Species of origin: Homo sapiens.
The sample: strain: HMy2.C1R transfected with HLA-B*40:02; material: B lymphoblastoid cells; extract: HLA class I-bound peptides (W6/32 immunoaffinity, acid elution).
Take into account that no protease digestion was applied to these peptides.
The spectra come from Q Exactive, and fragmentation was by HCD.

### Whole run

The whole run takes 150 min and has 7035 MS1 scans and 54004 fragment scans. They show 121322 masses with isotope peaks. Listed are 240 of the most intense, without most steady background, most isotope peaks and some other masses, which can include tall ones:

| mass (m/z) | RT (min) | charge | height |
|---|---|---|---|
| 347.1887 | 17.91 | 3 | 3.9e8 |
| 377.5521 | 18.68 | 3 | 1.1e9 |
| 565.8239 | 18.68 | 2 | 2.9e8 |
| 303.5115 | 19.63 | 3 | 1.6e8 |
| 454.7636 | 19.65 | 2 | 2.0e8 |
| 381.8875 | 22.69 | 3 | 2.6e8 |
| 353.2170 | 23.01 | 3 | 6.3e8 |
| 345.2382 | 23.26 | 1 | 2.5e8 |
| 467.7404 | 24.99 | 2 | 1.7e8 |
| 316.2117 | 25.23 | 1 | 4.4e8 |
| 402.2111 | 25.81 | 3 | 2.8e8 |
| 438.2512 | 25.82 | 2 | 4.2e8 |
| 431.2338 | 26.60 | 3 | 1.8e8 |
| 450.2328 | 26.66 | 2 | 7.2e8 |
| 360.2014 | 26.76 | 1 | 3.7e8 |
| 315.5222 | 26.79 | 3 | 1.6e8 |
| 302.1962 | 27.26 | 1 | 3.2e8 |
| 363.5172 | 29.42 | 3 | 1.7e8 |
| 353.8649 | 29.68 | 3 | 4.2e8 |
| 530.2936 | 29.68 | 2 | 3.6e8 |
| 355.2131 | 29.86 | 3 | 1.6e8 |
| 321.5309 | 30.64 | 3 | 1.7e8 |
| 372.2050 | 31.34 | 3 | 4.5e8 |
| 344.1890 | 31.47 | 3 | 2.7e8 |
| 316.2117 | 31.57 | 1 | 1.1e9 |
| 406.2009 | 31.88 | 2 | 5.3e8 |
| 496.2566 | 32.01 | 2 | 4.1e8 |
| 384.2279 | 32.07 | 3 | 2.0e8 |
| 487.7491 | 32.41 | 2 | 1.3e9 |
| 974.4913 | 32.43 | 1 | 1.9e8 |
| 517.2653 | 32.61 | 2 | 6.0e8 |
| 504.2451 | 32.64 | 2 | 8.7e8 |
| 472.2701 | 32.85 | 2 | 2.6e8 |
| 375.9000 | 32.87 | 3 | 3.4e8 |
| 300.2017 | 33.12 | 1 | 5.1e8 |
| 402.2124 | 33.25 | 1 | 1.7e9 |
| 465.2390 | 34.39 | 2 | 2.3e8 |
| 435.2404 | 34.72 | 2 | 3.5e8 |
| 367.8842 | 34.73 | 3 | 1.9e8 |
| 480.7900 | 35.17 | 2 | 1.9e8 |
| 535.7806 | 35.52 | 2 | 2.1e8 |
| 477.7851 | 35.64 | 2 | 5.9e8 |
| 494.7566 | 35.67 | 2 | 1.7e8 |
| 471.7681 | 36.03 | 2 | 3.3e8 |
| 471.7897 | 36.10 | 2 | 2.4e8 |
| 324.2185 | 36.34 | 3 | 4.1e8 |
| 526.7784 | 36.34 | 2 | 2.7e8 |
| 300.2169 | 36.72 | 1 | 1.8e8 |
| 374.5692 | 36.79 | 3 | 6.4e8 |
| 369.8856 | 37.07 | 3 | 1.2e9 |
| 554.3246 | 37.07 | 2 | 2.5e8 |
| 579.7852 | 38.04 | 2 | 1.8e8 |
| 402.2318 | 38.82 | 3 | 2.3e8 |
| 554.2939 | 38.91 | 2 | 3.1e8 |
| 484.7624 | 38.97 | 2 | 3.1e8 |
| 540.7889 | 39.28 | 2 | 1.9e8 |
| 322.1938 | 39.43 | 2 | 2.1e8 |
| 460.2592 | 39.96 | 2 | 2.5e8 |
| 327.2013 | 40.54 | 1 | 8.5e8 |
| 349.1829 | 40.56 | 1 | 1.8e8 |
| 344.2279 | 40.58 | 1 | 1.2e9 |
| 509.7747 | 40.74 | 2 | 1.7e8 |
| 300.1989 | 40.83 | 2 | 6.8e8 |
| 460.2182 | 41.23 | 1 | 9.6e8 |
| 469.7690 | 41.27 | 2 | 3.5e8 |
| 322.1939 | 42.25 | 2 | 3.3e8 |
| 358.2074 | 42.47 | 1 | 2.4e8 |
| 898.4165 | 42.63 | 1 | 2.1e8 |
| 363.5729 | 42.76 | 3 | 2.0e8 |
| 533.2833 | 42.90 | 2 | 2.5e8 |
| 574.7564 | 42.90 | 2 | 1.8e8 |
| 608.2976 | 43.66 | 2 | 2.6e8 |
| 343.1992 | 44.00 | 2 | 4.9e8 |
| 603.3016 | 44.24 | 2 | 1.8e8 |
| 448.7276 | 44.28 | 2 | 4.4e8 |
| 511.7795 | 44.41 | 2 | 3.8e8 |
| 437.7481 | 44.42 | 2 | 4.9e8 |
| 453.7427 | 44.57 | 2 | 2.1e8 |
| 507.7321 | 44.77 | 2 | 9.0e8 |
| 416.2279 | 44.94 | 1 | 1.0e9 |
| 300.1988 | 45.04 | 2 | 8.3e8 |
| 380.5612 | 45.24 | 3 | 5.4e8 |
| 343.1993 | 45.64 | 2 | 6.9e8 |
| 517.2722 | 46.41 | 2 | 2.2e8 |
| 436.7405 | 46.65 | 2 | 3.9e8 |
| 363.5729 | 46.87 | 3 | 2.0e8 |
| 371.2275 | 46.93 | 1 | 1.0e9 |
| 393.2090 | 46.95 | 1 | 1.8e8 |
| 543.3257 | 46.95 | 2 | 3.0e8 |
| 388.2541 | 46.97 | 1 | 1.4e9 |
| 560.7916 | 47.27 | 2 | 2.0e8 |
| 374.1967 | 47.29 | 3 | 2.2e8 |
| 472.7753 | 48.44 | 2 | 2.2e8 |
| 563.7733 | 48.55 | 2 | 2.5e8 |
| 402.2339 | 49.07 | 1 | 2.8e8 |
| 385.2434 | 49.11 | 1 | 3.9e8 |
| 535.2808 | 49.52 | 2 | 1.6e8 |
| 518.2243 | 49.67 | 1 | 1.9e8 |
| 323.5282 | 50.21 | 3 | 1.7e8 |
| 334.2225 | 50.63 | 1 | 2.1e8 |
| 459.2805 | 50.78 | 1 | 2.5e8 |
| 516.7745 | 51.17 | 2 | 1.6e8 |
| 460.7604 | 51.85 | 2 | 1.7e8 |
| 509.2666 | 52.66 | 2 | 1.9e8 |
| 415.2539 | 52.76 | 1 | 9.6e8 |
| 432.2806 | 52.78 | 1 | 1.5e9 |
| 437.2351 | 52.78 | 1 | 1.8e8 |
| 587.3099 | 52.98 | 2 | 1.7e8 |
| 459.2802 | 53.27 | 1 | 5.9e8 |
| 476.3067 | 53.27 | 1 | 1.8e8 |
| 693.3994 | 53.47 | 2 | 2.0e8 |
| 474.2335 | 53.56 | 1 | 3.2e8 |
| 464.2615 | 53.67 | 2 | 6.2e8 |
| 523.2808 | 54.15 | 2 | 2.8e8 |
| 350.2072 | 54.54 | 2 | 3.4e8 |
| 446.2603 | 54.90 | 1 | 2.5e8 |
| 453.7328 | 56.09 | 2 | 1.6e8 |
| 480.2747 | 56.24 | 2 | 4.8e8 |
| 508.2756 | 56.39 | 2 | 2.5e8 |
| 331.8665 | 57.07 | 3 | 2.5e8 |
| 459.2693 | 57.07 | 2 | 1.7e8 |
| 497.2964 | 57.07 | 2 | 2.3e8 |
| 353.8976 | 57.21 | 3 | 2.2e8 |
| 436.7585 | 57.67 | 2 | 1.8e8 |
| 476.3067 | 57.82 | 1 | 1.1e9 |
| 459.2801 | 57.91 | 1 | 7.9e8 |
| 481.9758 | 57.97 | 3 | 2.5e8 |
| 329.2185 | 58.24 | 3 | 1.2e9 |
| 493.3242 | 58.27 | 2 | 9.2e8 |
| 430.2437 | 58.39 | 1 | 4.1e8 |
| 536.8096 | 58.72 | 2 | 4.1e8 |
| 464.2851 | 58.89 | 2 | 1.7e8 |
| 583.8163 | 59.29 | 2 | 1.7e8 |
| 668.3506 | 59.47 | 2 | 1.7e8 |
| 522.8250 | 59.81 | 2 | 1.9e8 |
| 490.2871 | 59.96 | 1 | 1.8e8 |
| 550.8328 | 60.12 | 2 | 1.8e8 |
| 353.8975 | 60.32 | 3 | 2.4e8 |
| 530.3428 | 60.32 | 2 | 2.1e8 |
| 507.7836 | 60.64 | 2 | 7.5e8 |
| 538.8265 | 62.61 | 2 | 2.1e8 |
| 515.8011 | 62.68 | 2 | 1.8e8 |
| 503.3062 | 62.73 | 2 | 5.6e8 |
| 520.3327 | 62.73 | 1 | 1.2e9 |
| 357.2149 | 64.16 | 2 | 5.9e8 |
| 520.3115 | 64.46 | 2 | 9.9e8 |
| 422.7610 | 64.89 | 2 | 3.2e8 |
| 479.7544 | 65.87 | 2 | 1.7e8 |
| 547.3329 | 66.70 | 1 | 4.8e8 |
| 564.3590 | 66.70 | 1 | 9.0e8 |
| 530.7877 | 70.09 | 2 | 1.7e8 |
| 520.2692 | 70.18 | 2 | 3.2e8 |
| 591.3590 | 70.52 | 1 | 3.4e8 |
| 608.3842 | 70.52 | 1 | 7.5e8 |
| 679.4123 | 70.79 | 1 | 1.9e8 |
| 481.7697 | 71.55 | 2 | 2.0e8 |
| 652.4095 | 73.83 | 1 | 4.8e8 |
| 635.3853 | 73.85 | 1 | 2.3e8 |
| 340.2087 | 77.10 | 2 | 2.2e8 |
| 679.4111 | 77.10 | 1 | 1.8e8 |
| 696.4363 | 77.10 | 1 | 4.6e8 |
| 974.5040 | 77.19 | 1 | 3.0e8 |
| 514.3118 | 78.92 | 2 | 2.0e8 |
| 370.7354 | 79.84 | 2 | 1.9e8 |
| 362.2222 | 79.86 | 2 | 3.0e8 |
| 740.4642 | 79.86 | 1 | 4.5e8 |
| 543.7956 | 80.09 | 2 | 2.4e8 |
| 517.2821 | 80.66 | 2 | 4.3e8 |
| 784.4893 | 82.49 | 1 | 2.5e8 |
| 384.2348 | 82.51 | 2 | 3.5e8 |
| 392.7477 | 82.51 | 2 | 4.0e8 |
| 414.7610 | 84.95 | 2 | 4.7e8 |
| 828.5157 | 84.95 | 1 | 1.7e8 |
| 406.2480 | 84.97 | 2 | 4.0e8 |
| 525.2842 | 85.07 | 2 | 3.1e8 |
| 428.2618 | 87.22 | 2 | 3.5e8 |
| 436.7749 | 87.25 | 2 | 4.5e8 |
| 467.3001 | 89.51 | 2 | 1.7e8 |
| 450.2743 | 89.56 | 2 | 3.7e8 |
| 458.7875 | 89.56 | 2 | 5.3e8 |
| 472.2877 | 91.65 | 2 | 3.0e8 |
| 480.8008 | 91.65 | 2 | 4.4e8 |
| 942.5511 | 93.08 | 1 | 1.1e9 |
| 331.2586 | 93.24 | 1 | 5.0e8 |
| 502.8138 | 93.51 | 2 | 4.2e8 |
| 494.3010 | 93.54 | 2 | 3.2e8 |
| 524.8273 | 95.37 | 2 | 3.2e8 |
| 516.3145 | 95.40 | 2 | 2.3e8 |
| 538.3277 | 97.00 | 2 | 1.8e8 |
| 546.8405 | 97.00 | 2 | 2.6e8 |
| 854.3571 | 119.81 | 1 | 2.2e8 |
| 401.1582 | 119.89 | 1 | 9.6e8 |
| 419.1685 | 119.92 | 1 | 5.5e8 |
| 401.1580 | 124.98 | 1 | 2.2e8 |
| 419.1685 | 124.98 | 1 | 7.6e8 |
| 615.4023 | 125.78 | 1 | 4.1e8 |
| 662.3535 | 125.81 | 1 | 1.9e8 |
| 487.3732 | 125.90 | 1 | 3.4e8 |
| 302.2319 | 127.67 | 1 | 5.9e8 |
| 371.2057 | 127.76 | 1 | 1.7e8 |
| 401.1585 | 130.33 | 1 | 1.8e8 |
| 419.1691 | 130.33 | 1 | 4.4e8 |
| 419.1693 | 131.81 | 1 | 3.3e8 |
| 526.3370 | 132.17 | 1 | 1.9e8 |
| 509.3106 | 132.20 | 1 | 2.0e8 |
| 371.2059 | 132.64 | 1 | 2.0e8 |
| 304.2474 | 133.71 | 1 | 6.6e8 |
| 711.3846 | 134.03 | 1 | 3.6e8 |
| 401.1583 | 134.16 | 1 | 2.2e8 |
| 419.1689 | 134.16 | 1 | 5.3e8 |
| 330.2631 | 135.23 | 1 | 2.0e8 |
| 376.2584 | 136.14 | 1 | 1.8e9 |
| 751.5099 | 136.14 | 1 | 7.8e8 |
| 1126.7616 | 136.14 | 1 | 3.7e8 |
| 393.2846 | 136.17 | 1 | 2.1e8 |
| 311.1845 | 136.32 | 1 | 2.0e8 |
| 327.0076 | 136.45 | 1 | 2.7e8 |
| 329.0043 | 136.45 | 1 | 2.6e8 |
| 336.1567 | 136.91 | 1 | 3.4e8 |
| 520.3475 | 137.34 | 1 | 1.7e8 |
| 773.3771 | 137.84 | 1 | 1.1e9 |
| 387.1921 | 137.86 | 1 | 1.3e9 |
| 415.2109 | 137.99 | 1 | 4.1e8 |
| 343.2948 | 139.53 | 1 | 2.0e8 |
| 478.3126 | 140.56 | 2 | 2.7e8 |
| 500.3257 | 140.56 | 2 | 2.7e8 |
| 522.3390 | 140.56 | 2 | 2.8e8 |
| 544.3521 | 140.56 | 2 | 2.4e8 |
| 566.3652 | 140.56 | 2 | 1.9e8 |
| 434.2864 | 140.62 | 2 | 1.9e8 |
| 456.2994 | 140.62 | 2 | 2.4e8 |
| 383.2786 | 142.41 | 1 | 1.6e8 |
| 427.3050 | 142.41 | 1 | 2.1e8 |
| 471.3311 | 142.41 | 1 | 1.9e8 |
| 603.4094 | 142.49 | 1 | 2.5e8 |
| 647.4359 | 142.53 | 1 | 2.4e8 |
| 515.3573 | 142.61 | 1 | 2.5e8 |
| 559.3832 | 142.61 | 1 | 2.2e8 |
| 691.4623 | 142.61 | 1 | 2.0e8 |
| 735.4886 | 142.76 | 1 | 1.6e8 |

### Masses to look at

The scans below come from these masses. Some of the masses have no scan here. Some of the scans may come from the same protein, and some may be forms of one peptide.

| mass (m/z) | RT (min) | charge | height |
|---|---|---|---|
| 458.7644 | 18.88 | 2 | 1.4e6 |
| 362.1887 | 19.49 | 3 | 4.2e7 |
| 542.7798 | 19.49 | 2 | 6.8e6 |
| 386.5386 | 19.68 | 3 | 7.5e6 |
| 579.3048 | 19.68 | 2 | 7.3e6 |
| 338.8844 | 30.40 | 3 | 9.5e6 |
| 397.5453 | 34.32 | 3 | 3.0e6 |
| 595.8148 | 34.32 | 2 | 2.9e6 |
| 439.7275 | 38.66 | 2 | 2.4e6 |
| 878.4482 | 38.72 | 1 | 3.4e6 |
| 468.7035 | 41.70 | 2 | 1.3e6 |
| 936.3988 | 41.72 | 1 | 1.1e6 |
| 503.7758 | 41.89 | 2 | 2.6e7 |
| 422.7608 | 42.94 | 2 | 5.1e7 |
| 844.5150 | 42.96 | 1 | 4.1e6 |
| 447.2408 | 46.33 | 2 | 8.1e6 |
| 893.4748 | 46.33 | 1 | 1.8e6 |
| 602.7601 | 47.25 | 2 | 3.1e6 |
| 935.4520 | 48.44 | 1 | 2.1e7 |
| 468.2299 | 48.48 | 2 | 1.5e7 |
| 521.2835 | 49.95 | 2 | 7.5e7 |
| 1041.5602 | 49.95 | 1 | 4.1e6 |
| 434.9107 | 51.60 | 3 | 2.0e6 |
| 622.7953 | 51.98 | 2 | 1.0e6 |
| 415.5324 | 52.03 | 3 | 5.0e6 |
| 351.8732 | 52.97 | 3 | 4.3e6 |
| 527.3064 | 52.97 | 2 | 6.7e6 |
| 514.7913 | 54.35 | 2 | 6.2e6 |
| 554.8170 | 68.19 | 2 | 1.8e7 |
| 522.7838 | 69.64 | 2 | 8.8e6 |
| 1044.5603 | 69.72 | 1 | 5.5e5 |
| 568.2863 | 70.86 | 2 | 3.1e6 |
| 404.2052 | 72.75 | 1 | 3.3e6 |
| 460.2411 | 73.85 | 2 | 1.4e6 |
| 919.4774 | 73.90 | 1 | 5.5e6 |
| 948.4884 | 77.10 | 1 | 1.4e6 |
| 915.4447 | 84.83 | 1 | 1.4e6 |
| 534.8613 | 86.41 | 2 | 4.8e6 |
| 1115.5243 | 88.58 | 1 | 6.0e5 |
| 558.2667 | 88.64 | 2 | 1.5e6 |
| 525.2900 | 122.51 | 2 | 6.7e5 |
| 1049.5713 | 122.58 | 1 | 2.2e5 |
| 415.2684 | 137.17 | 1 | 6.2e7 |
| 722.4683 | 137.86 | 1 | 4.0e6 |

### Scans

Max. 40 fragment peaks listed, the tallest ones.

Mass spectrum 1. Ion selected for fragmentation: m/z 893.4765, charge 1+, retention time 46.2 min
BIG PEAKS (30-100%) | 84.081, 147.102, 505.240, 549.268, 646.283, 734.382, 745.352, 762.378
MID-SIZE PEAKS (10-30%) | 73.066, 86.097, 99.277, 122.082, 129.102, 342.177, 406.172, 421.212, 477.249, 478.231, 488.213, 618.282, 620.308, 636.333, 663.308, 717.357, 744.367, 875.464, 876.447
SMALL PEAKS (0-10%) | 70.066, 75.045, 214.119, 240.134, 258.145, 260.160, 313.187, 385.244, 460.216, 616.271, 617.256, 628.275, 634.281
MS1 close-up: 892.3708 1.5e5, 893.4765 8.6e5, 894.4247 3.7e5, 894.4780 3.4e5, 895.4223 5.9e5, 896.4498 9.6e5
ID: KEYGANVL
Confidence in the match: 0.99
Protein: Sorting nexin-17 (SNX17, Q15036)
Peaks accounted for:
m/z 84.081: immonium K-NH3
m/z 86.097: immonium L/I
m/z 214.119: int(NV)
m/z 258.145: b2
m/z 342.177: int(GANV)
m/z 406.172: int(YGAN)
m/z 421.212: b3
m/z 460.216: b4-H2O
m/z 478.231: b4
m/z 549.268: b5
m/z 636.333: y6
m/z 646.283: b6-NH3
m/z 663.308: b6
m/z 734.382: a7
m/z 744.367: b7-H2O
m/z 745.352: b7-NH3
m/z 762.378: b7
m/z 875.464: precursor-H2O
m/z 876.447: precursor-NH3

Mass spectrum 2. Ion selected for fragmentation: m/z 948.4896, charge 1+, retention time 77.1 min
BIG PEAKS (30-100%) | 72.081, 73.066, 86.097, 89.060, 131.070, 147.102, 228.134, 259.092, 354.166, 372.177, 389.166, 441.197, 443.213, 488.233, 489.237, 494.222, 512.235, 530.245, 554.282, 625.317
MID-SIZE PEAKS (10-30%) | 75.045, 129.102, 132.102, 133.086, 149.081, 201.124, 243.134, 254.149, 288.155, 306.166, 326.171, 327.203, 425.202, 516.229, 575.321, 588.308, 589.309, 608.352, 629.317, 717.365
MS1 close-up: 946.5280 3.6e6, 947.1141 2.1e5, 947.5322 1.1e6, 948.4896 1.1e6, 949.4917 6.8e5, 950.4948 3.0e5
ID: EEIASISSL
Confidence in the match: 0.99
Protein: Rab GTPase-binding effector protein 1 (RABEP1, Q15276)
Peaks accounted for:
m/z 86.097: immonium L/I
m/z 132.102: y1
m/z 201.124: y2-H2O
m/z 259.092: b2
m/z 288.155: y3-H2O
m/z 306.166: y3
m/z 372.177: b3
m/z 425.202: b4-H2O
m/z 443.213: b4
m/z 512.235: b5-H2O
m/z 530.245: b5
m/z 625.317: b6-H2O

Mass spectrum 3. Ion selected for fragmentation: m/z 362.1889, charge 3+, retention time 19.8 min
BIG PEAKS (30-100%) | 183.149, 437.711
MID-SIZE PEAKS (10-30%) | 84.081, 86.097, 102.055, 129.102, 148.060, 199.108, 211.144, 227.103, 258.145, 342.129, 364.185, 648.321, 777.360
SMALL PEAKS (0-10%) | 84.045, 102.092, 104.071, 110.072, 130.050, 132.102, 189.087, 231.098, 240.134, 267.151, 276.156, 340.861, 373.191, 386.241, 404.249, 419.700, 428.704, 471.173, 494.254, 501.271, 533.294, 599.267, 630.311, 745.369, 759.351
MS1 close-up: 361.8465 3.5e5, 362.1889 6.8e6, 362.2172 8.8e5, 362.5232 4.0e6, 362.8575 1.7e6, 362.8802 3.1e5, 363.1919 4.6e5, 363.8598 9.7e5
ID: PIPEDEKKE
Confidence in the match: 0.99
Protein: SWI/SNF-related matrix-associated actin-dependent regulator of chromatin subfamily E member 1 (SMARCE1, Q969G3)
Peaks accounted for:
m/z 84.045: immonium E-H2O
m/z 84.081: immonium K-NH3
m/z 86.097: immonium L/I
m/z 102.055: immonium E
m/z 130.050: y1-H2O
m/z 148.060: y1
m/z 183.149: a2
m/z 199.108: int(PE-CO)
m/z 211.144: b2
m/z 227.103: int(PE)
m/z 258.145: y2-H2O
m/z 267.151: y4++
m/z 276.156: y2
m/z 342.129: int(PED)
m/z 386.241: y3-H2O
m/z 404.249: y3
m/z 428.704: y7-H2O++
m/z 437.711: y7++
m/z 471.173: int(PEDE)
m/z 494.254: y8++
m/z 501.271: int(DEKK)
m/z 533.294: y4
m/z 599.267: int(PEDEK)
m/z 630.311: y5-H2O
m/z 648.321: y5
m/z 759.351: y6-H2O
m/z 777.360: y6

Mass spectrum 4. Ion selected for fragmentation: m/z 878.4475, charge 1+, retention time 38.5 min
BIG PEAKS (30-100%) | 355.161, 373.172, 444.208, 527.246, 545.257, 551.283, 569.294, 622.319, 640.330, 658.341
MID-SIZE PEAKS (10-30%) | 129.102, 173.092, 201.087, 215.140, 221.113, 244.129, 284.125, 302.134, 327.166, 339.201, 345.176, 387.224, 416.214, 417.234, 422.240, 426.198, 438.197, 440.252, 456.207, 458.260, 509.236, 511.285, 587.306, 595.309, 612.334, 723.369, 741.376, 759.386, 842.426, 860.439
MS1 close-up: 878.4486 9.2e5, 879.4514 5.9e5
ID: AETAATLTT
Confidence in the match: 0.99
Protein: Ribonucleoside-diphosphate reductase large subunit (RRM1, P23921)
Peaks accounted for:
m/z 173.092: a2
m/z 201.087: b2
m/z 215.140: int(TL)
m/z 221.113: y2
m/z 244.129: int(TAA)
m/z 302.134: b3
m/z 345.176: a4
m/z 355.161: b4-H2O
m/z 373.172: b4
m/z 387.224: int(ATLT)
m/z 416.214: a5
m/z 417.234: y4-H2O
m/z 426.198: b5-H2O
m/z 444.208: b5
m/z 527.246: b6-H2O
m/z 545.257: b6
m/z 640.330: b7-H2O
m/z 658.341: b7
m/z 741.376: b8-H2O
m/z 759.386: b8
m/z 860.439: precursor-H2O

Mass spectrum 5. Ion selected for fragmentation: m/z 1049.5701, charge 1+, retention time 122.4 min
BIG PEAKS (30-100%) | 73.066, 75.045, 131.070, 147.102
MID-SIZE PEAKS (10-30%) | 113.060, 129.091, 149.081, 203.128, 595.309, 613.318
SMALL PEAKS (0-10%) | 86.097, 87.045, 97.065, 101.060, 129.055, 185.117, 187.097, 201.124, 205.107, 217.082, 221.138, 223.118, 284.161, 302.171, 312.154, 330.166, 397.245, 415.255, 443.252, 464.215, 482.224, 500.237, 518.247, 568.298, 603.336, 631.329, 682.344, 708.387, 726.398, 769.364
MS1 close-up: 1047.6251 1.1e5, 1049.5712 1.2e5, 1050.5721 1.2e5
ID: SELSTLLSSL
Confidence in the match: 0.85
Protein: Nucleoporin NUP188 (NUP188, Q5SRE5)
Peaks accounted for:
m/z 86.097: immonium L/I
m/z 201.124: y2-H2O
m/z 217.082: b2
m/z 302.171: a3
m/z 330.166: b3
m/z 500.237: b5-H2O
m/z 518.247: b5
m/z 603.336: a6
m/z 613.318: b6-H2O
m/z 631.329: b6
m/z 726.398: b7-H2O

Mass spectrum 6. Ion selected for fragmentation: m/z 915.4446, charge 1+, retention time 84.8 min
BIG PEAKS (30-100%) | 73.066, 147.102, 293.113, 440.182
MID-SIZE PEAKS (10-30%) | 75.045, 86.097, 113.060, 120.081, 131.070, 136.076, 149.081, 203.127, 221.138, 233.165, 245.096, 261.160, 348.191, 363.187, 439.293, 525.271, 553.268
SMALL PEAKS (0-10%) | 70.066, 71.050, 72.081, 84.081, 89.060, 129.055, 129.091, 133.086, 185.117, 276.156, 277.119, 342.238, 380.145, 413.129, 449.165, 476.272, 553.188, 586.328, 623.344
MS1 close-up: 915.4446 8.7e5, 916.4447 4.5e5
ID: YEFISSGL
Confidence in the match: 0.98
Protein: E3 ubiquitin-protein ligase MARCHF7 (MARCHF7, Q9H992)
Peaks accounted for:
m/z 86.097: immonium L/I
m/z 120.081: immonium F
m/z 136.076: immonium Y
m/z 233.165: int(FI-CO)
m/z 261.160: int(FI)
m/z 276.156: y3
m/z 277.119: int(EF)
m/z 293.113: b2
m/z 348.191: int(FIS)
m/z 363.187: y4
m/z 440.182: b3
m/z 476.272: y5
m/z 525.271: a4
m/z 553.268: b4
m/z 623.344: y6

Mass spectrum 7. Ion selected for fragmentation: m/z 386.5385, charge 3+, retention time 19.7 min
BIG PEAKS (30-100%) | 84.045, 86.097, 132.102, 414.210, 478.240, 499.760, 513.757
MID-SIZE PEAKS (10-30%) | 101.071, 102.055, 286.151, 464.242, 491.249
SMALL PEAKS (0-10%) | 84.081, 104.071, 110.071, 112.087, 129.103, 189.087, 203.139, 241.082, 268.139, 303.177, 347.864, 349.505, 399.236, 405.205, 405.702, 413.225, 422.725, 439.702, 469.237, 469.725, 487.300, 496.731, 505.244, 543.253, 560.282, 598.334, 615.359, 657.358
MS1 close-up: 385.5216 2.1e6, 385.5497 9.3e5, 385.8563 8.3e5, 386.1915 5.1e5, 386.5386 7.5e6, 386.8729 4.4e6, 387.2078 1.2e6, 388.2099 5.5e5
ID: REQEQRQAL
Confidence in the match: 0.99
Protein: Small ribosomal subunit protein mS26 (MRPS26, Q9BYN8)
Peaks accounted for:
m/z 84.045: immonium E-H2O
m/z 86.097: immonium L/I
m/z 101.071: immonium Q
m/z 102.055: immonium E
m/z 112.087: immonium R-NH3
m/z 132.102: y1
m/z 203.139: y2
m/z 268.139: b2-H2O
m/z 286.151: b2
m/z 405.205: b6-H2O++
m/z 413.225: int(QRQ)
m/z 414.210: b3
m/z 469.237: b7-H2O++
m/z 469.725: b7-NH3++
m/z 478.240: b7++
m/z 487.300: y4
m/z 505.244: b8-NH3++
m/z 513.757: b8++
m/z 543.253: b4
m/z 598.334: y5-NH3
m/z 615.359: y5

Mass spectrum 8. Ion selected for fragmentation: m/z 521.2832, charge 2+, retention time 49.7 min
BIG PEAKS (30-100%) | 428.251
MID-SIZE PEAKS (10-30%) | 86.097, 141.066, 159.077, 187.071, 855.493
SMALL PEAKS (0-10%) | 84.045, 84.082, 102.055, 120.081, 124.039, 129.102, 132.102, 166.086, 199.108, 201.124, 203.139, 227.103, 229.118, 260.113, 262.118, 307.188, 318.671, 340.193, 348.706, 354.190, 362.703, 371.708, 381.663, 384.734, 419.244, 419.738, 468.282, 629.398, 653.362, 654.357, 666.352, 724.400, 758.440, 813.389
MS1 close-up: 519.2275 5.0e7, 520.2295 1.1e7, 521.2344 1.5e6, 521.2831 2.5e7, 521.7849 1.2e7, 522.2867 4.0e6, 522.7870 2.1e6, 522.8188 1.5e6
ID: GEPEKLGQAL
Confidence in the match: 0.99
Protein: Vigilin (HDLBP, Q00341)
Peaks accounted for:
m/z 84.045: immonium E-H2O
m/z 84.082: immonium K-NH3
m/z 86.097: immonium L/I
m/z 102.055: immonium E
m/z 132.102: y1
m/z 159.077: a2
m/z 187.071: b2
m/z 199.108: int(EP-CO)
m/z 203.139: y2
m/z 227.103: int(EP)
m/z 318.671: b6-H2O++
m/z 419.244: y8-H2O++
m/z 419.738: y8-NH3++
m/z 428.251: y8++
m/z 468.282: int(PEKL)
m/z 629.398: y6
m/z 653.362: int(PEKLGQ)
m/z 758.440: y7
m/z 855.493: y8

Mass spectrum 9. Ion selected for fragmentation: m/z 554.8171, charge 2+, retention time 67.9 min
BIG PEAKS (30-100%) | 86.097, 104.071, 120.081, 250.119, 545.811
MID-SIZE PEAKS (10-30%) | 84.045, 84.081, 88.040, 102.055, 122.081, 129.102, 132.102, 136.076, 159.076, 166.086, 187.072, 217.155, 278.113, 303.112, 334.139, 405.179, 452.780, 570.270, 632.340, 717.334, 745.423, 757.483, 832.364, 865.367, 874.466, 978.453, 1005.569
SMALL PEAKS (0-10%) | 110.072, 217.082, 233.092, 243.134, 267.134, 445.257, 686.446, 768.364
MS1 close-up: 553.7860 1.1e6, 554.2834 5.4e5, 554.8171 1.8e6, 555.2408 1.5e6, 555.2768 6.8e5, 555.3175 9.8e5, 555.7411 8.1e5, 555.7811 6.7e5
ID: no reliable match

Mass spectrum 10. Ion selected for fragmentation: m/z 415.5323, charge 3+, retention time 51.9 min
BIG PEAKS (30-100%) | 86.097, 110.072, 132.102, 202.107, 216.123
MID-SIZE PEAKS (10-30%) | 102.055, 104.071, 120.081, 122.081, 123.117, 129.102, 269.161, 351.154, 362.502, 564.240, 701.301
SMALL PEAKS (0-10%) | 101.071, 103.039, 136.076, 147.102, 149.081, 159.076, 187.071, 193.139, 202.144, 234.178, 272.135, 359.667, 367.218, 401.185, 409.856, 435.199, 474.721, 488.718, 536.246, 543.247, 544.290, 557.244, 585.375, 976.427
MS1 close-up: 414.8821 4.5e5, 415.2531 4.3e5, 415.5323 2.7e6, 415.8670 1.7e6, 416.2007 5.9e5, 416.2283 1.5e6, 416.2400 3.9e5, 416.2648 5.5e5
ID: RDYEHQFHL
Confidence in the match: 0.99
Protein: Rab GTPase-binding effector protein 1 (RABEP1, Q15276)
Peaks accounted for:
m/z 86.097: immonium L/I
m/z 101.071: immonium Q
m/z 102.055: immonium E
m/z 110.072: immonium H
m/z 120.081: immonium F
m/z 132.102: y1
m/z 136.076: immonium Y
m/z 269.161: y2
m/z 272.135: b2
m/z 351.154: b5++
m/z 409.856: precursor-NH3+++
m/z 435.199: b3
m/z 488.718: b7++
m/z 536.246: a4
m/z 544.290: y4
m/z 557.244: b8++
m/z 564.240: b4
m/z 701.301: b5
m/z 976.427: b7

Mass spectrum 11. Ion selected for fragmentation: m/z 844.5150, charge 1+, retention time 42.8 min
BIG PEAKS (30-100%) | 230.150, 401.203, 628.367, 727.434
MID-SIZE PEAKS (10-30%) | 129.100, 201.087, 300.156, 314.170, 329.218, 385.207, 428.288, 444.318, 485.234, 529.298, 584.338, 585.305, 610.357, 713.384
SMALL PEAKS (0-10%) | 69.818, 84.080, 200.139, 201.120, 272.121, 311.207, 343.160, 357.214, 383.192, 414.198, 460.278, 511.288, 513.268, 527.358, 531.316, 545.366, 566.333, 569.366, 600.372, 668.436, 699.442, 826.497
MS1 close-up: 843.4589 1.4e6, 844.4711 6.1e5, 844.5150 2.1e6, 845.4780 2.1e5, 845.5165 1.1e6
ID: AEVTKVVV
Confidence in the match: 0.99
Protein: Ribonucleoside-diphosphate reductase large subunit (RRM1, P23921)
Peaks accounted for:
m/z 84.080: immonium K-NH3
m/z 201.087: b2
m/z 230.150: int(TK)
m/z 300.156: b3
m/z 311.207: int(VTK-H2O)
m/z 329.218: int(VTK)
m/z 383.192: b4-H2O
m/z 401.203: b4
m/z 428.288: int(VTKV)
m/z 444.318: y4
m/z 511.288: b5-H2O
m/z 527.358: y5-H2O
m/z 529.298: b5
m/z 545.366: y5
m/z 600.372: a6
m/z 610.357: b6-H2O
m/z 628.367: b6
m/z 699.442: a7
m/z 727.434: b7
m/z 826.497: precursor-H2O
Probably co-isolated: AEIAKAEL (1+), giving b3 314.170, b4 385.207, y4 460.278, y5 531.316, b6 584.338, b7 713.384

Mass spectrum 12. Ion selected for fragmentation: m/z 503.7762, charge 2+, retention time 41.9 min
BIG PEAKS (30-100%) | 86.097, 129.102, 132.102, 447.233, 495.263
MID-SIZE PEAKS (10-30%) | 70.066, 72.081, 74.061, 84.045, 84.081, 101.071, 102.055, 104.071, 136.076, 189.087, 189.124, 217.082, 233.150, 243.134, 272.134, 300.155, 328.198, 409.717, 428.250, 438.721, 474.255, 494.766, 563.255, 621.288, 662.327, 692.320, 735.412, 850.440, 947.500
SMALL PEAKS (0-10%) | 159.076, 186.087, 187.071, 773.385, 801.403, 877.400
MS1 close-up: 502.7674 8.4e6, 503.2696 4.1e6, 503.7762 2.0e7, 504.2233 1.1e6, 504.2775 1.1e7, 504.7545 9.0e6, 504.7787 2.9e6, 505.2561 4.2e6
ID: RDYQVRGL
Confidence in the match: 0.99
Protein: SWI/SNF-related matrix-associated actin-dependent regulator of chromatin subfamily A member 5 (SMARCA5, O60264)
Peaks accounted for:
m/z 72.081: immonium V
m/z 84.045: immonium Q-NH3
m/z 86.097: immonium L/I
m/z 101.071: immonium Q
m/z 132.102: y1
m/z 136.076: immonium Y
m/z 189.124: y2
m/z 272.134: b2
m/z 328.198: y3-NH3
m/z 409.717: b6++
m/z 494.766: precursor-H2O++
m/z 495.263: precursor-NH3++
m/z 563.255: b4
m/z 662.327: b5
m/z 735.412: y6
m/z 801.403: b6-NH3
m/z 850.440: y7

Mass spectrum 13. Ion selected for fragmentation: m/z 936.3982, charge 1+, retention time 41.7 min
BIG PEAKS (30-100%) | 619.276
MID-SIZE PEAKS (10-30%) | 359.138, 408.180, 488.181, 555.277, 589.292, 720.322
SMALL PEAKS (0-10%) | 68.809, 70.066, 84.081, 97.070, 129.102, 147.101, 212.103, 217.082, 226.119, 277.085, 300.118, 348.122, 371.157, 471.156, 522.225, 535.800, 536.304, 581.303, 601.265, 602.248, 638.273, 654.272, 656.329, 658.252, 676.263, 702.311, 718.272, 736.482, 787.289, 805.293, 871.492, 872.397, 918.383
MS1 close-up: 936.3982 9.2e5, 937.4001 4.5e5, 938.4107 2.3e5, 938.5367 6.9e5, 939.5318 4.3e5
ID: SETPNM[Oxidation]EL
Confidence in the match: 0.99
Protein: S100P-binding protein (S100PBP, Q96BU1)
Peaks accounted for:
m/z 70.066: immonium P
m/z 212.103: int(PN)
m/z 217.082: b2
m/z 277.085: int(M[Oxidation]E)
m/z 359.138: int(PNM[Oxidation])
m/z 408.180: y3
m/z 488.181: int(PNM[Oxidation]E)
m/z 522.225: y4
m/z 555.277: y5-CH4SO
m/z 601.265: y5-H2O
m/z 602.248: y5-NH3
m/z 619.276: y5
m/z 656.329: y6-CH4SO
m/z 658.252: b6-H2O
m/z 676.263: b6
m/z 702.311: y6-H2O
m/z 720.322: y6
m/z 787.289: b7-H2O
m/z 872.397: precursor-CH4SO
m/z 918.383: precursor-H2O

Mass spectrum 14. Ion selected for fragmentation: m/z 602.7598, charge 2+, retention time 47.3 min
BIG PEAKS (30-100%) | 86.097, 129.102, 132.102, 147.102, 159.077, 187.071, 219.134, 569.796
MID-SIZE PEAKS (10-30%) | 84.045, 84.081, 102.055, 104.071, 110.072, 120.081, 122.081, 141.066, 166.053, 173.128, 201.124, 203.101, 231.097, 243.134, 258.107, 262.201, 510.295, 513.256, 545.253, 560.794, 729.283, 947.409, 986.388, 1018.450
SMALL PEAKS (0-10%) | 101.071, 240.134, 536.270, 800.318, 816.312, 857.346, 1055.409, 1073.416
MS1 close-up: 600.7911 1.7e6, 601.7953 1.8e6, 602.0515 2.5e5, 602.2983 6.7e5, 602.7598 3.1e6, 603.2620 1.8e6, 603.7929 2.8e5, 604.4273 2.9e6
ID: GEAPDHSYESL
Confidence in the match: 0.99
Protein: Delta(3,5)-Delta(2,4)-dienoyl-CoA isomerase, mitochondrial (ECH1, Q13011)
Peaks accounted for:
m/z 84.045: immonium E-H2O
m/z 86.097: immonium L/I
m/z 102.055: immonium E
m/z 110.072: immonium H
m/z 132.102: y1
m/z 159.077: a2
m/z 187.071: b2
m/z 201.124: y2-H2O
m/z 219.134: y2
m/z 258.107: b3
m/z 729.283: int(PDHSYE)
m/z 857.346: b8
m/z 947.409: y8
m/z 986.388: b9
m/z 1018.450: y9
m/z 1055.409: b10-H2O
m/z 1073.416: b10

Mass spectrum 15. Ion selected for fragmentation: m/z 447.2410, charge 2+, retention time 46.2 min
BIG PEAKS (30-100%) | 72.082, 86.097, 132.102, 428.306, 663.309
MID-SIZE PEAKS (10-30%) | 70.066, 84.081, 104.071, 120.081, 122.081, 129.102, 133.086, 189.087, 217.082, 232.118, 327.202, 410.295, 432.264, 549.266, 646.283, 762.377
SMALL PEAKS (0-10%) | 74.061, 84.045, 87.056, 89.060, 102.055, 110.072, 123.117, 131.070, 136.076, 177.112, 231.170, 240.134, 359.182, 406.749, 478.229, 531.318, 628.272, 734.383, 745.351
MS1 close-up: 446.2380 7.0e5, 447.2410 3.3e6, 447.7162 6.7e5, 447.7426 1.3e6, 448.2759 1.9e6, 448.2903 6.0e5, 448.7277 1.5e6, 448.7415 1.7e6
The same neutral mass as scan 1, at another charge and at about the same time. Recurring here: that scan's b4, b5, b6 and b7.
ID: KEYGANVL
Confidence in the match: 0.99
Protein: Sorting nexin-17 (SNX17, Q15036)
Peaks accounted for:
m/z 72.082: immonium V
m/z 84.045: immonium E-H2O
m/z 84.081: immonium K-NH3
m/z 86.097: immonium L/I
m/z 87.056: immonium N
m/z 102.055: immonium E
m/z 132.102: y1
m/z 136.076: immonium Y
m/z 231.170: y2
m/z 240.134: b2-H2O
m/z 327.202: y3-H2O
m/z 478.229: b4
m/z 549.266: b5
m/z 646.283: b6-NH3
m/z 663.309: b6
m/z 734.383: a7
m/z 745.351: b7-NH3
m/z 762.377: b7

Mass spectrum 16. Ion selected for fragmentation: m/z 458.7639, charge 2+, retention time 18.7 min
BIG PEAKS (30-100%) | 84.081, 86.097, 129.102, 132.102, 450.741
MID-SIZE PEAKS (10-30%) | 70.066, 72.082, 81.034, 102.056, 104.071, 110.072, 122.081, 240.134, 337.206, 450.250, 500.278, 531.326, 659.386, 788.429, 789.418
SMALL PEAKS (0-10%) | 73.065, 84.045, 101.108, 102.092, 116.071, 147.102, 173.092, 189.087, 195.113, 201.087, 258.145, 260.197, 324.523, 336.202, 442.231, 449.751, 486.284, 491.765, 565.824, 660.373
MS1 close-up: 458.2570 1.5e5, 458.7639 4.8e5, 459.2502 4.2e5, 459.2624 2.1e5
ID: KEQGSRVL
Confidence in the match: 0.90
Next best: KEDRQKL 0.10
The evidence is split between these peptides.
Protein: SWI/SNF-related matrix-associated actin-dependent regulator of chromatin subfamily A member 5 (SMARCA5, O60264) (or a close relative)
Fragments explained for the leading candidate:
m/z 72.082: immonium V
m/z 84.045: immonium E-H2O
m/z 84.081: immonium K-NH3
m/z 86.097: immonium L/I
m/z 101.108: a1
m/z 102.056: immonium E
m/z 132.102: y1
m/z 240.134: b2-H2O
m/z 258.145: b2
m/z 450.250: precursor-NH3++
m/z 531.326: y5
m/z 659.386: y6
m/z 788.429: y7

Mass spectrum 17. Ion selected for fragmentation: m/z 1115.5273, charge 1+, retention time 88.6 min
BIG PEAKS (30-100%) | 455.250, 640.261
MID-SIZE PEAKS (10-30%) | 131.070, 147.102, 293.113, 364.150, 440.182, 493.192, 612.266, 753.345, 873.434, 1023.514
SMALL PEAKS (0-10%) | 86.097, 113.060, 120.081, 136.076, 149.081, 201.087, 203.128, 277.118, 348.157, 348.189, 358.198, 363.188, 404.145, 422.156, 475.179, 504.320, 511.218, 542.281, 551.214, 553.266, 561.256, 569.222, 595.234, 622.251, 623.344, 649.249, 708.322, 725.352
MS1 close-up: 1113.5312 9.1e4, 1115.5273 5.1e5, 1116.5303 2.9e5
Compared with scan 6, this peptide measures about 200.08 Da heavier. The peaks in common include that scan's y4 and y6. Shifted by that mass: scan 6's b2 to 493.192 (b4 here), b3 to 640.261 (b5 here), b4 to 753.345 (b6 here).
ID: AEYEFISSGL
Confidence in the match: 0.99
Protein: E3 ubiquitin-protein ligase MARCHF7 (MARCHF7, Q9H992)
Peaks accounted for:
m/z 86.097: immonium L/I
m/z 120.081: immonium F
m/z 136.076: immonium Y
m/z 201.087: b2
m/z 348.189: int(FIS)
m/z 363.188: y4
m/z 364.150: b3
m/z 404.145: int(EYE-H2O)
m/z 422.156: int(EYE)
m/z 440.182: int(YEF)
m/z 493.192: b4
m/z 553.266: int(YEFI)
m/z 569.222: int(EYEF)
m/z 612.266: a5
m/z 622.251: b5-H2O
m/z 623.344: y6
m/z 640.261: b5
m/z 725.352: a6
m/z 753.345: b6
Probably co-isolated: IEPFSSPPEL (1+), giving y3 358.198, y4 455.250, y5 542.281, y8 873.434

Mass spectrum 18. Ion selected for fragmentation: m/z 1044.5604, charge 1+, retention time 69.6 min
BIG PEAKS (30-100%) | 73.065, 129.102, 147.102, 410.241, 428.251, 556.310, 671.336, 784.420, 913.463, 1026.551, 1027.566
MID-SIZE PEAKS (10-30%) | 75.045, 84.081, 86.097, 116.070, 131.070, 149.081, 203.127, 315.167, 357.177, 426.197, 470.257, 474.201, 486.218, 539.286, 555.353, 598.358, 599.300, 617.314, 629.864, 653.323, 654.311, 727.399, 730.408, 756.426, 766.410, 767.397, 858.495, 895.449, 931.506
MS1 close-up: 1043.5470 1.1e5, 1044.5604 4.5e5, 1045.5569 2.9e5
ID: GEKLQDLEL
Confidence in the match: 0.99
Protein: Vigilin (HDLBP, Q00341)
Peaks accounted for:
m/z 84.081: immonium K-NH3
m/z 86.097: immonium L/I
m/z 315.167: b3
m/z 357.177: int(LQD)
m/z 410.241: b4-H2O
m/z 428.251: b4
m/z 486.218: int(QDLE)
m/z 539.286: b5-NH3
m/z 556.310: b5
m/z 599.300: y5-H2O
m/z 617.314: y5
m/z 653.323: b6-H2O
m/z 654.311: b6-NH3
m/z 671.336: b6
m/z 756.426: a7
m/z 766.410: b7-H2O
m/z 767.397: b7-NH3
m/z 784.420: b7
m/z 858.495: y7
m/z 895.449: b8-H2O
m/z 913.463: b8
m/z 1026.551: precursor-H2O

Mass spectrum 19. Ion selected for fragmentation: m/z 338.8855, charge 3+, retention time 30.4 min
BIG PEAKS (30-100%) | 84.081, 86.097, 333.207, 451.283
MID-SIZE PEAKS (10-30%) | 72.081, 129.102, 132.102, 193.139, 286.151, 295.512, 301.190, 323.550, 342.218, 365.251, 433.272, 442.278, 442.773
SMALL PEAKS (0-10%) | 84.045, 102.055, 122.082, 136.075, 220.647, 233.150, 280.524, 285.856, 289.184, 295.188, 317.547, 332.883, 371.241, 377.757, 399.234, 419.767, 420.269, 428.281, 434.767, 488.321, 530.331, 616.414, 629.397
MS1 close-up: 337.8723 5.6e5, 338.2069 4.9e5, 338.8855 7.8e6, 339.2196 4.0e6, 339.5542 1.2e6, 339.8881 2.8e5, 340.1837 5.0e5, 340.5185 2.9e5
ID: RELISRKL
Confidence in the match: 0.75
Protein: E3 ubiquitin-protein ligase TRIM69 (TRIM69, Q86WT6), if the peptide is right
Peaks accounted for:
m/z 84.045: immonium E-H2O
m/z 84.081: immonium K-NH3
m/z 86.097: immonium L/I
m/z 102.055: immonium E
m/z 132.102: y1
m/z 286.151: b2
m/z 332.883: precursor-H2O+++
m/z 333.207: precursor-NH3+++
m/z 365.251: y6++
m/z 371.241: a3
m/z 399.234: b3
m/z 433.272: b7-H2O++
m/z 442.278: b7++
m/z 616.414: y5

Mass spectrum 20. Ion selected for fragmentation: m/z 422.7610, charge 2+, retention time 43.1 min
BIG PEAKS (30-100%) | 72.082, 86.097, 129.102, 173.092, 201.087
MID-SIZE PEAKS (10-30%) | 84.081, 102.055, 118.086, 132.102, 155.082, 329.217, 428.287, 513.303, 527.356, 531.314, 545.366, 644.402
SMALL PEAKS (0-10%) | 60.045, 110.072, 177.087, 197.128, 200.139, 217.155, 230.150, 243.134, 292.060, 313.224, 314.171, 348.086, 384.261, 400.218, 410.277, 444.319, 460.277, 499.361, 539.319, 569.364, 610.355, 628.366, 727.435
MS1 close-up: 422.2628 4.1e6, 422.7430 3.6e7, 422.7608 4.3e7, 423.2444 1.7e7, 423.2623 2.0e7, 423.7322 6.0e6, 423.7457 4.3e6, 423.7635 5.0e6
The same neutral mass as scan 11, in a different charge state and at about the same time. Recurring here: that scan's b2, b6, b7, y4 and y5.
ID: AEVTKVVV
Confidence in the match: 0.99
Protein: Ribonucleoside-diphosphate reductase large subunit (RRM1, P23921)
Peaks accounted for:
m/z 72.082: immonium V
m/z 84.081: immonium K-NH3
m/z 102.055: immonium E
m/z 118.086: y1
m/z 173.092: a2
m/z 201.087: b2
m/z 217.155: y2
m/z 230.150: int(TK)
m/z 329.217: int(VTK)
m/z 428.287: int(VTKV)
m/z 444.319: y4
m/z 527.356: y5-H2O
m/z 545.366: y5
m/z 610.355: b6-H2O
m/z 628.366: b6
m/z 727.435: b7
Probably co-isolated: AEIAKAEL (2+), giving y1 132.102, b3 314.171, y4 460.277, b5 513.303, y5 531.314, y6 644.402

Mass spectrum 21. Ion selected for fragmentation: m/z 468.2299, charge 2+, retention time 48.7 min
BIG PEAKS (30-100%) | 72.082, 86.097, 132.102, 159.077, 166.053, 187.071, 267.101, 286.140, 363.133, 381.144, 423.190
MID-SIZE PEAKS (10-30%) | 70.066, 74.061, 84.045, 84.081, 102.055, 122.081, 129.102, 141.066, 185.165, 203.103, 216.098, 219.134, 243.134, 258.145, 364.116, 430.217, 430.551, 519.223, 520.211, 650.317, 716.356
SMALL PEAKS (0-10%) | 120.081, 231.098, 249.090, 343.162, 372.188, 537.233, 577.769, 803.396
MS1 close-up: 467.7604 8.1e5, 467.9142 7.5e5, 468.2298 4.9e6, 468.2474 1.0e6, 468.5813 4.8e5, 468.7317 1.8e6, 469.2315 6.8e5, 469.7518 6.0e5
ID: GEVIGVNTM[Oxidation]
Confidence in the match: 0.99
Protein: Serine protease HTRA2, mitochondrial (HTRA2, O43464)
Peaks accounted for:
m/z 72.082: immonium V
m/z 74.061: immonium T
m/z 84.045: immonium E-H2O
m/z 86.097: immonium L/I
m/z 102.055: immonium E
m/z 159.077: a2
m/z 166.053: y1
m/z 187.071: b2
m/z 203.103: y2-CH4SO
m/z 216.098: int(NT)
m/z 249.090: y2-H2O
m/z 258.145: a3
m/z 267.101: y2
m/z 286.140: b3
m/z 363.133: y3-H2O
m/z 364.116: y3-NH3
m/z 372.188: int(GVNT)
m/z 381.144: y3
m/z 519.223: y5-H2O
m/z 520.211: y5-NH3
m/z 537.233: y5
m/z 650.317: y6

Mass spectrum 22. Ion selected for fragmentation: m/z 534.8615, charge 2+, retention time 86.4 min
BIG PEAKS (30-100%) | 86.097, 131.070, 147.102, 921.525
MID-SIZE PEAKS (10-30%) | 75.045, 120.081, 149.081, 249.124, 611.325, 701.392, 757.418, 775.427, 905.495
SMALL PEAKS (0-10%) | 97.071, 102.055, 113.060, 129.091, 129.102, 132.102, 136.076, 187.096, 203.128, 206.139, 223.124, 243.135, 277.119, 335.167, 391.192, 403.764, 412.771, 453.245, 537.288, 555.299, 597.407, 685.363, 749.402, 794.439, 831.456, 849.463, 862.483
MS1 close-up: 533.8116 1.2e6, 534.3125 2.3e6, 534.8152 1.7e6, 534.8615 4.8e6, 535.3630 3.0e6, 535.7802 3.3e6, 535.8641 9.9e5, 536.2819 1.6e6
ID: unknown

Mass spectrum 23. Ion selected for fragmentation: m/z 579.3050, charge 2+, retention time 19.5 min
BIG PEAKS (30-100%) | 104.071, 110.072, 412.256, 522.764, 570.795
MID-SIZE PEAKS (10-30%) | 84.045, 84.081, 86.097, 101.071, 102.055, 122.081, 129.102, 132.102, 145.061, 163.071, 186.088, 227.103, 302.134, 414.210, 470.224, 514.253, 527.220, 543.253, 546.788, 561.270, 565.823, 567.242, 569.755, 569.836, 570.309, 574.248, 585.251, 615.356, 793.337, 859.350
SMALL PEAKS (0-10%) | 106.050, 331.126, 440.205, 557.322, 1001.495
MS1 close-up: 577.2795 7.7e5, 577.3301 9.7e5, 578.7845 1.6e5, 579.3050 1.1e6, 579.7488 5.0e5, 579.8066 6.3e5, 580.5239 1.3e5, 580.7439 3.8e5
The same neutral mass as scan 7, at another charge and at about the same time. Shared peaks include scan 7's b3, b4, y1 and y5.
ID: REQEQRQAL
Confidence in the match: 0.98
Protein: Small ribosomal subunit protein mS26 (MRPS26, Q9BYN8)
Peaks accounted for:
m/z 84.045: immonium E-H2O
m/z 86.097: immonium L/I
m/z 101.071: immonium Q
m/z 102.055: immonium E
m/z 132.102: y1
m/z 414.210: b3
m/z 543.253: b4
m/z 570.795: precursor-NH3++
m/z 615.356: y5
m/z 1001.495: y8

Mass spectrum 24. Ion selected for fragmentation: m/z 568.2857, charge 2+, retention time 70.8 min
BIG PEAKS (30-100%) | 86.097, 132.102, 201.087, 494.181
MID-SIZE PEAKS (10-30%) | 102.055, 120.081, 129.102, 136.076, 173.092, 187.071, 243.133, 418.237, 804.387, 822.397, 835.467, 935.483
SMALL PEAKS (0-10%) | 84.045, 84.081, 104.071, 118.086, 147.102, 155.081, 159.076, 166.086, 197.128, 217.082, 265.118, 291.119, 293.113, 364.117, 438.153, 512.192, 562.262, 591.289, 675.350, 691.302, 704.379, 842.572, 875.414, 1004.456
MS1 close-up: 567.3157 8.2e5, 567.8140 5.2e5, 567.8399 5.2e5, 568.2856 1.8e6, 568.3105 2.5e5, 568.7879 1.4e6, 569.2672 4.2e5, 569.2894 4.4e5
ID: AEIGNKDFEL
Confidence in the match: 0.90
Protein: Dolichyl-diphosphooligosaccharide--protein glycosyltransferase subunit STT3A (STT3A, P46977)
Peaks accounted for:
m/z 84.045: immonium E-H2O
m/z 84.081: immonium K-NH3
m/z 86.097: immonium L/I
m/z 102.055: immonium E
m/z 120.081: immonium F
m/z 132.102: y1
m/z 173.092: a2
m/z 201.087: b2
m/z 243.133: y2-H2O
m/z 804.387: y7-H2O
m/z 822.397: y7
m/z 935.483: y8

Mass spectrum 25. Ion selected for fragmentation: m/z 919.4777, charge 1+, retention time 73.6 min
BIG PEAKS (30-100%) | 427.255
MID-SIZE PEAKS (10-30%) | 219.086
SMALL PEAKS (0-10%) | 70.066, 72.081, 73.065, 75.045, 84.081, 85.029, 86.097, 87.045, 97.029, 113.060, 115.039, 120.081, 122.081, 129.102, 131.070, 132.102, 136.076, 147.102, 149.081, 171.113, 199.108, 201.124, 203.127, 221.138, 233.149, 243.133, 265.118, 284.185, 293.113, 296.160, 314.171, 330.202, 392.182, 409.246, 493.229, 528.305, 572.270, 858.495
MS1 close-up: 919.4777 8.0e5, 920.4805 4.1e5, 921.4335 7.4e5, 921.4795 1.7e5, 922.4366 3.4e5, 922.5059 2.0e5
ID: YEVTPPTL
Confidence in the match: 0.99
Protein: Asparagine--tRNA ligase, cytoplasmic (NARS1, O43776)
Peaks accounted for:
m/z 70.066: immonium P
m/z 72.081: immonium V
m/z 86.097: immonium L/I
m/z 132.102: y1
m/z 136.076: immonium Y
m/z 171.113: int(TP-CO)
m/z 199.108: int(TP)
m/z 201.124: int(VT)
m/z 233.149: y2
m/z 265.118: a2
m/z 293.113: b2
m/z 296.160: int(TPP)
m/z 330.202: y3
m/z 392.182: b3
m/z 409.246: y4-H2O
m/z 427.255: y4
m/z 493.229: b4
m/z 528.305: y5
m/z 572.270: b5-H2O

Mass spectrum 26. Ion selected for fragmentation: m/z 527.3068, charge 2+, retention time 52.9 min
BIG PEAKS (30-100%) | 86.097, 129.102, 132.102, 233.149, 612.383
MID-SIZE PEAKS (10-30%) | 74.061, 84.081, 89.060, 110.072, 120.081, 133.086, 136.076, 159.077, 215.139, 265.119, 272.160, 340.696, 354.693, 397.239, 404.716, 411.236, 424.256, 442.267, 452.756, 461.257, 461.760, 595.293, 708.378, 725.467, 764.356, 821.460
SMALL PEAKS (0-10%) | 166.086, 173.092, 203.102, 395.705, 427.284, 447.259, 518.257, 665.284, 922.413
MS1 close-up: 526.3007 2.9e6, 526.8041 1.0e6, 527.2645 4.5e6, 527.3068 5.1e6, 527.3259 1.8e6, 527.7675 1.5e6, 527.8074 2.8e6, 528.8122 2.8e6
ID: TEARHILTL
Confidence in the match: 0.98
Protein: Poly(A) RNA polymerase GLD2 (TENT2, Q6PIY7)
Peaks accounted for:
m/z 74.061: a1
m/z 86.097: immonium L/I
m/z 110.072: immonium H
m/z 132.102: y1
m/z 203.102: a2
m/z 215.139: y2-H2O
m/z 233.149: y2
m/z 354.693: b6++
m/z 411.236: b7++
m/z 452.756: b8-H2O++
m/z 461.760: b8++
m/z 595.293: b5
m/z 708.378: b6
m/z 821.460: b7

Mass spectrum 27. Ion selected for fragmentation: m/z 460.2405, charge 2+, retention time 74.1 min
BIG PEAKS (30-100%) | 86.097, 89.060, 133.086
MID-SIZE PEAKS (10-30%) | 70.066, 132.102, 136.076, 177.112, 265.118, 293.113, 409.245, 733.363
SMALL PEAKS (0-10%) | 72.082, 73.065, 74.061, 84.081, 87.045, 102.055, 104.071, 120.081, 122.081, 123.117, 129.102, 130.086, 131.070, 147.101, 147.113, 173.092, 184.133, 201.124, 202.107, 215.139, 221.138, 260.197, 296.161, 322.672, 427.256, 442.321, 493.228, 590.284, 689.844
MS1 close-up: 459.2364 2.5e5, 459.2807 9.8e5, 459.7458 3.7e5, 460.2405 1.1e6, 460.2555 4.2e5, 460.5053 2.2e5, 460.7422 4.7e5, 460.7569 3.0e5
The same neutral mass as scan 25, in a different charge state. Recurring here: scan 25's b2, b4, y1 and y4.
ID: YEVTPPTL
Confidence in the match: 0.90
Protein: Asparagine--tRNA ligase, cytoplasmic (NARS1, O43776)
Peaks accounted for:
m/z 70.066: immonium P
m/z 72.082: immonium V
m/z 74.061: immonium T
m/z 86.097: immonium L/I
m/z 102.055: immonium E
m/z 132.102: y1
m/z 136.076: immonium Y
m/z 215.139: y2-H2O
m/z 265.118: a2
m/z 293.113: b2
m/z 296.161: int(TPP)
m/z 409.245: y4-H2O
m/z 427.256: y4
m/z 493.228: b4
m/z 590.284: b5

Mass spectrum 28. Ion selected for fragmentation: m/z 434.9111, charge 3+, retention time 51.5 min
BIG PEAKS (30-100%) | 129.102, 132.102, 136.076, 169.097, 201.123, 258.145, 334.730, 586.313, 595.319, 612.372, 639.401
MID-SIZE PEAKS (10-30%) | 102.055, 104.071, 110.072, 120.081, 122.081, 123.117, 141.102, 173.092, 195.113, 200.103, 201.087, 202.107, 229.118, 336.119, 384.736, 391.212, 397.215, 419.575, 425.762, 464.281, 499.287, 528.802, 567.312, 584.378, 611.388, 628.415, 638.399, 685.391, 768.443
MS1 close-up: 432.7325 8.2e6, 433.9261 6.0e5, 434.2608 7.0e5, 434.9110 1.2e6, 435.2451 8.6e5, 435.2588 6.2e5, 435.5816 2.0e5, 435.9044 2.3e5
ID: REFPRLKEDL
Confidence in the match: 0.85
Protein: Apolipoprotein L6 (APOL6, Q9BWW8)
Peaks accounted for:
m/z 102.055: immonium E
m/z 120.081: immonium F
m/z 132.102: y1
m/z 229.118: y2-H2O
m/z 464.281: b7++
m/z 528.802: b8++
m/z 586.313: b9++

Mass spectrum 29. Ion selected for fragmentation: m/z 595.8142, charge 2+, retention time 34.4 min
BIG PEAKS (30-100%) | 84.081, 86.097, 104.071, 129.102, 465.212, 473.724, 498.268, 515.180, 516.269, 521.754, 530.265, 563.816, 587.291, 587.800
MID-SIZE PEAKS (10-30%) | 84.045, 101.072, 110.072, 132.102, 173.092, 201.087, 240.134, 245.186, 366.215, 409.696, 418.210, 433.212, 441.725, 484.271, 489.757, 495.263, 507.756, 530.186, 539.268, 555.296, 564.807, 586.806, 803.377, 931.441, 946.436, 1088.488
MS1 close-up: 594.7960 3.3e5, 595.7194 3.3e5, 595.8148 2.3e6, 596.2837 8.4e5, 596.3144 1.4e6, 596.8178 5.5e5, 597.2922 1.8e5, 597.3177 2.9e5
ID: KEREM[Oxidation]QQLL
Confidence in the match: 0.90
Protein: TNFAIP3-interacting protein 2 (TNIP2, Q8NFZ5)
Peaks accounted for:
m/z 84.045: immonium E-H2O
m/z 84.081: immonium K-NH3
m/z 86.097: immonium L/I
m/z 101.072: immonium Q
m/z 132.102: y1
m/z 240.134: b2-H2O
m/z 245.186: y2
m/z 409.696: b6++
m/z 465.212: b7-NH3++
m/z 473.724: b7++
m/z 484.271: y4-NH3
m/z 521.754: b8-NH3++
m/z 530.265: b8++
m/z 563.816: precursor-CH4SO++
m/z 586.806: precursor-H2O++
m/z 587.291: precursor-NH3++
m/z 946.436: b7

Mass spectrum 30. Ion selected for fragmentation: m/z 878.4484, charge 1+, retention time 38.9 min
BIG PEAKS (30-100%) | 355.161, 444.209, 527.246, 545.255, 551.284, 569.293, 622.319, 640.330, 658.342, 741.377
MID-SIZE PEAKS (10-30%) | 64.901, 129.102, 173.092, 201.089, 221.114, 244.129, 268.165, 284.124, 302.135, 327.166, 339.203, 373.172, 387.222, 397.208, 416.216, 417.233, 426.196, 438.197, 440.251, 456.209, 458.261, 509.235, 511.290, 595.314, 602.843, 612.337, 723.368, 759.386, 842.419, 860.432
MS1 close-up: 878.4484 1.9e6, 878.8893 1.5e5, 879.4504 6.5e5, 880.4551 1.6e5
Same precursor as scan 4 and at about the same time. Recurring here: that scan's b2, b3, b4, b5, b6, b7, b8 and y2.
ID: AETAATLTT
Confidence in the match: 0.99
Protein: Ribonucleoside-diphosphate reductase large subunit (RRM1, P23921)
Peaks accounted for:
m/z 173.092: a2
m/z 201.089: b2
m/z 221.114: y2
m/z 244.129: int(TAA)
m/z 302.135: b3
m/z 355.161: b4-H2O
m/z 373.172: b4
m/z 387.222: int(ATLT)
m/z 416.216: a5
m/z 417.233: y4-H2O
m/z 426.196: b5-H2O
m/z 444.209: b5
m/z 527.246: b6-H2O
m/z 545.255: b6
m/z 640.330: b7-H2O
m/z 658.342: b7
m/z 741.377: b8-H2O
m/z 759.386: b8
m/z 860.432: precursor-H2O

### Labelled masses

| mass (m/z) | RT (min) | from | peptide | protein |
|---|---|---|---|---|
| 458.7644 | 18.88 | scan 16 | KEQGSRVL | SMARCA5 (or a close relative) |
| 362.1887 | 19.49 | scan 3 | PIPEDEKKE | SMARCE1 |
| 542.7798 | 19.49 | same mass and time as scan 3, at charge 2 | PIPEDEKKE | SMARCE1 |
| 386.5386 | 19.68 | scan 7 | REQEQRQAL | MRPS26 |
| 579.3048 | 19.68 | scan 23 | REQEQRQAL | MRPS26 |
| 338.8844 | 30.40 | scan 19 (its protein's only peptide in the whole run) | RELISRKL (uncertain) | TRIM69, if the peptide is right (rests on one peptide) |
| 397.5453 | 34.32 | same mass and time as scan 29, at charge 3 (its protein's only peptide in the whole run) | KEREM[Oxidation]QQLL | TNIP2 (rests on one peptide) |
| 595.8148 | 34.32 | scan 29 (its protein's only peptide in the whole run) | KEREM[Oxidation]QQLL | TNIP2 (rests on one peptide) |
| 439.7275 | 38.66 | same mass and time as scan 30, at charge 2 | AETAATLTT | RRM1 |
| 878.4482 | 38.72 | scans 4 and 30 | AETAATLTT | RRM1 |
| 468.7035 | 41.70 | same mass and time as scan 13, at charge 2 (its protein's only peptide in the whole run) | SETPNM[Oxidation]EL | S100PBP (rests on one peptide) |
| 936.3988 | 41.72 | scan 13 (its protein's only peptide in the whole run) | SETPNM[Oxidation]EL | S100PBP (rests on one peptide) |
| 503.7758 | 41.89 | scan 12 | RDYQVRGL | SMARCA5 |
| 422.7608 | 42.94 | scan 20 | AEVTKVVV | RRM1 |
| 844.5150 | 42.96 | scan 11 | AEVTKVVV | RRM1 |
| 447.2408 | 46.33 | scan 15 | KEYGANVL | SNX17 |
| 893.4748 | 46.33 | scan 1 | KEYGANVL | SNX17 |
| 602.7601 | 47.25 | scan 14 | GEAPDHSYESL | ECH1 |
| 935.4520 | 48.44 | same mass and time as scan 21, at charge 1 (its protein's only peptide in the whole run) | GEVIGVNTM[Oxidation] | HTRA2 (rests on one peptide) |
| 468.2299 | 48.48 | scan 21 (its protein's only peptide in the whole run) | GEVIGVNTM[Oxidation] | HTRA2 (rests on one peptide) |
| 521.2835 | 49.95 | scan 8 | GEPEKLGQAL | HDLBP |
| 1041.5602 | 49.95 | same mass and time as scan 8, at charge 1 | GEPEKLGQAL | HDLBP |
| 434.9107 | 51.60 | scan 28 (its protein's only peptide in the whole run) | REFPRLKEDL | APOL6 (rests on one peptide) |
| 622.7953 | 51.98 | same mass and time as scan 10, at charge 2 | RDYEHQFHL | RABEP1 |
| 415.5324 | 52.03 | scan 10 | RDYEHQFHL | RABEP1 |
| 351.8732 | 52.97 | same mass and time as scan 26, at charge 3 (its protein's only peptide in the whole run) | TEARHILTL | TENT2 (rests on one peptide) |
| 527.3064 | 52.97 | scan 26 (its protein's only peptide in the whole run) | TEARHILTL | TENT2 (rests on one peptide) |
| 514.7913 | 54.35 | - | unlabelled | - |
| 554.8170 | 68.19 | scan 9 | unlabelled | - |
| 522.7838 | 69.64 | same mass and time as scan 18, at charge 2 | GEKLQDLEL | HDLBP |
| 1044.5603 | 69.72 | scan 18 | GEKLQDLEL | HDLBP |
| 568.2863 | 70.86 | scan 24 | AEIGNKDFEL | STT3A |
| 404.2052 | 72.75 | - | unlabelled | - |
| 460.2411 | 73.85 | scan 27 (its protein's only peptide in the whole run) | YEVTPPTL | NARS1 (rests on one peptide) |
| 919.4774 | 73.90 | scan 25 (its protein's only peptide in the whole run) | YEVTPPTL | NARS1 (rests on one peptide) |
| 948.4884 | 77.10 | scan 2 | EEIASISSL | RABEP1 |
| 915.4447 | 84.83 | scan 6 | YEFISSGL | MARCHF7 |
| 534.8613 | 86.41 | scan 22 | unlabelled | - |
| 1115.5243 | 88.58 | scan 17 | AEYEFISSGL | MARCHF7 |
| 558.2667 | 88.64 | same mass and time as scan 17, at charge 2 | AEYEFISSGL | MARCHF7 |
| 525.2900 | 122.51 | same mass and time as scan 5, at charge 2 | SELSTLLSSL | NUP188 |
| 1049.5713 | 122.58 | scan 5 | SELSTLLSSL | NUP188 |
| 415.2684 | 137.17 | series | likely an ethoxylated polymer, one of a series 44.026 Da apart in neutral mass | - |
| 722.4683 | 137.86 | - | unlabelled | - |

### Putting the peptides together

- Scans 2 and 10: 2 peptides of Rab GTPase-binding effector protein 1 (RABEP1, Q15276). These scans cover residues 126-134 and 736-744 of its 862 residues.
- Scans 4, 11, 20 and 30: 2 peptides of Ribonucleoside-diphosphate reductase large subunit (RRM1, P23921). These scans cover residues 61-69 and 467-474 of its 792 residues.
- Scans 6 and 17: 2 peptides of E3 ubiquitin-protein ligase MARCHF7 (MARCHF7, Q9H992). These scans cover residues 632-641 of its 704 residues.
- Scans 8 and 18: 2 peptides of Vigilin (HDLBP, Q00341). These scans cover residues 170-178 and 345-354 of its 1268 residues.
- Scans 12 and 16: 2 peptides of SWI/SNF-related matrix-associated actin-dependent regulator of chromatin subfamily A member 5 (SMARCA5, O60264). These scans cover residues 181-188 and 496-503 of its 1052 residues. 1 of the peptides could also come from a close relative.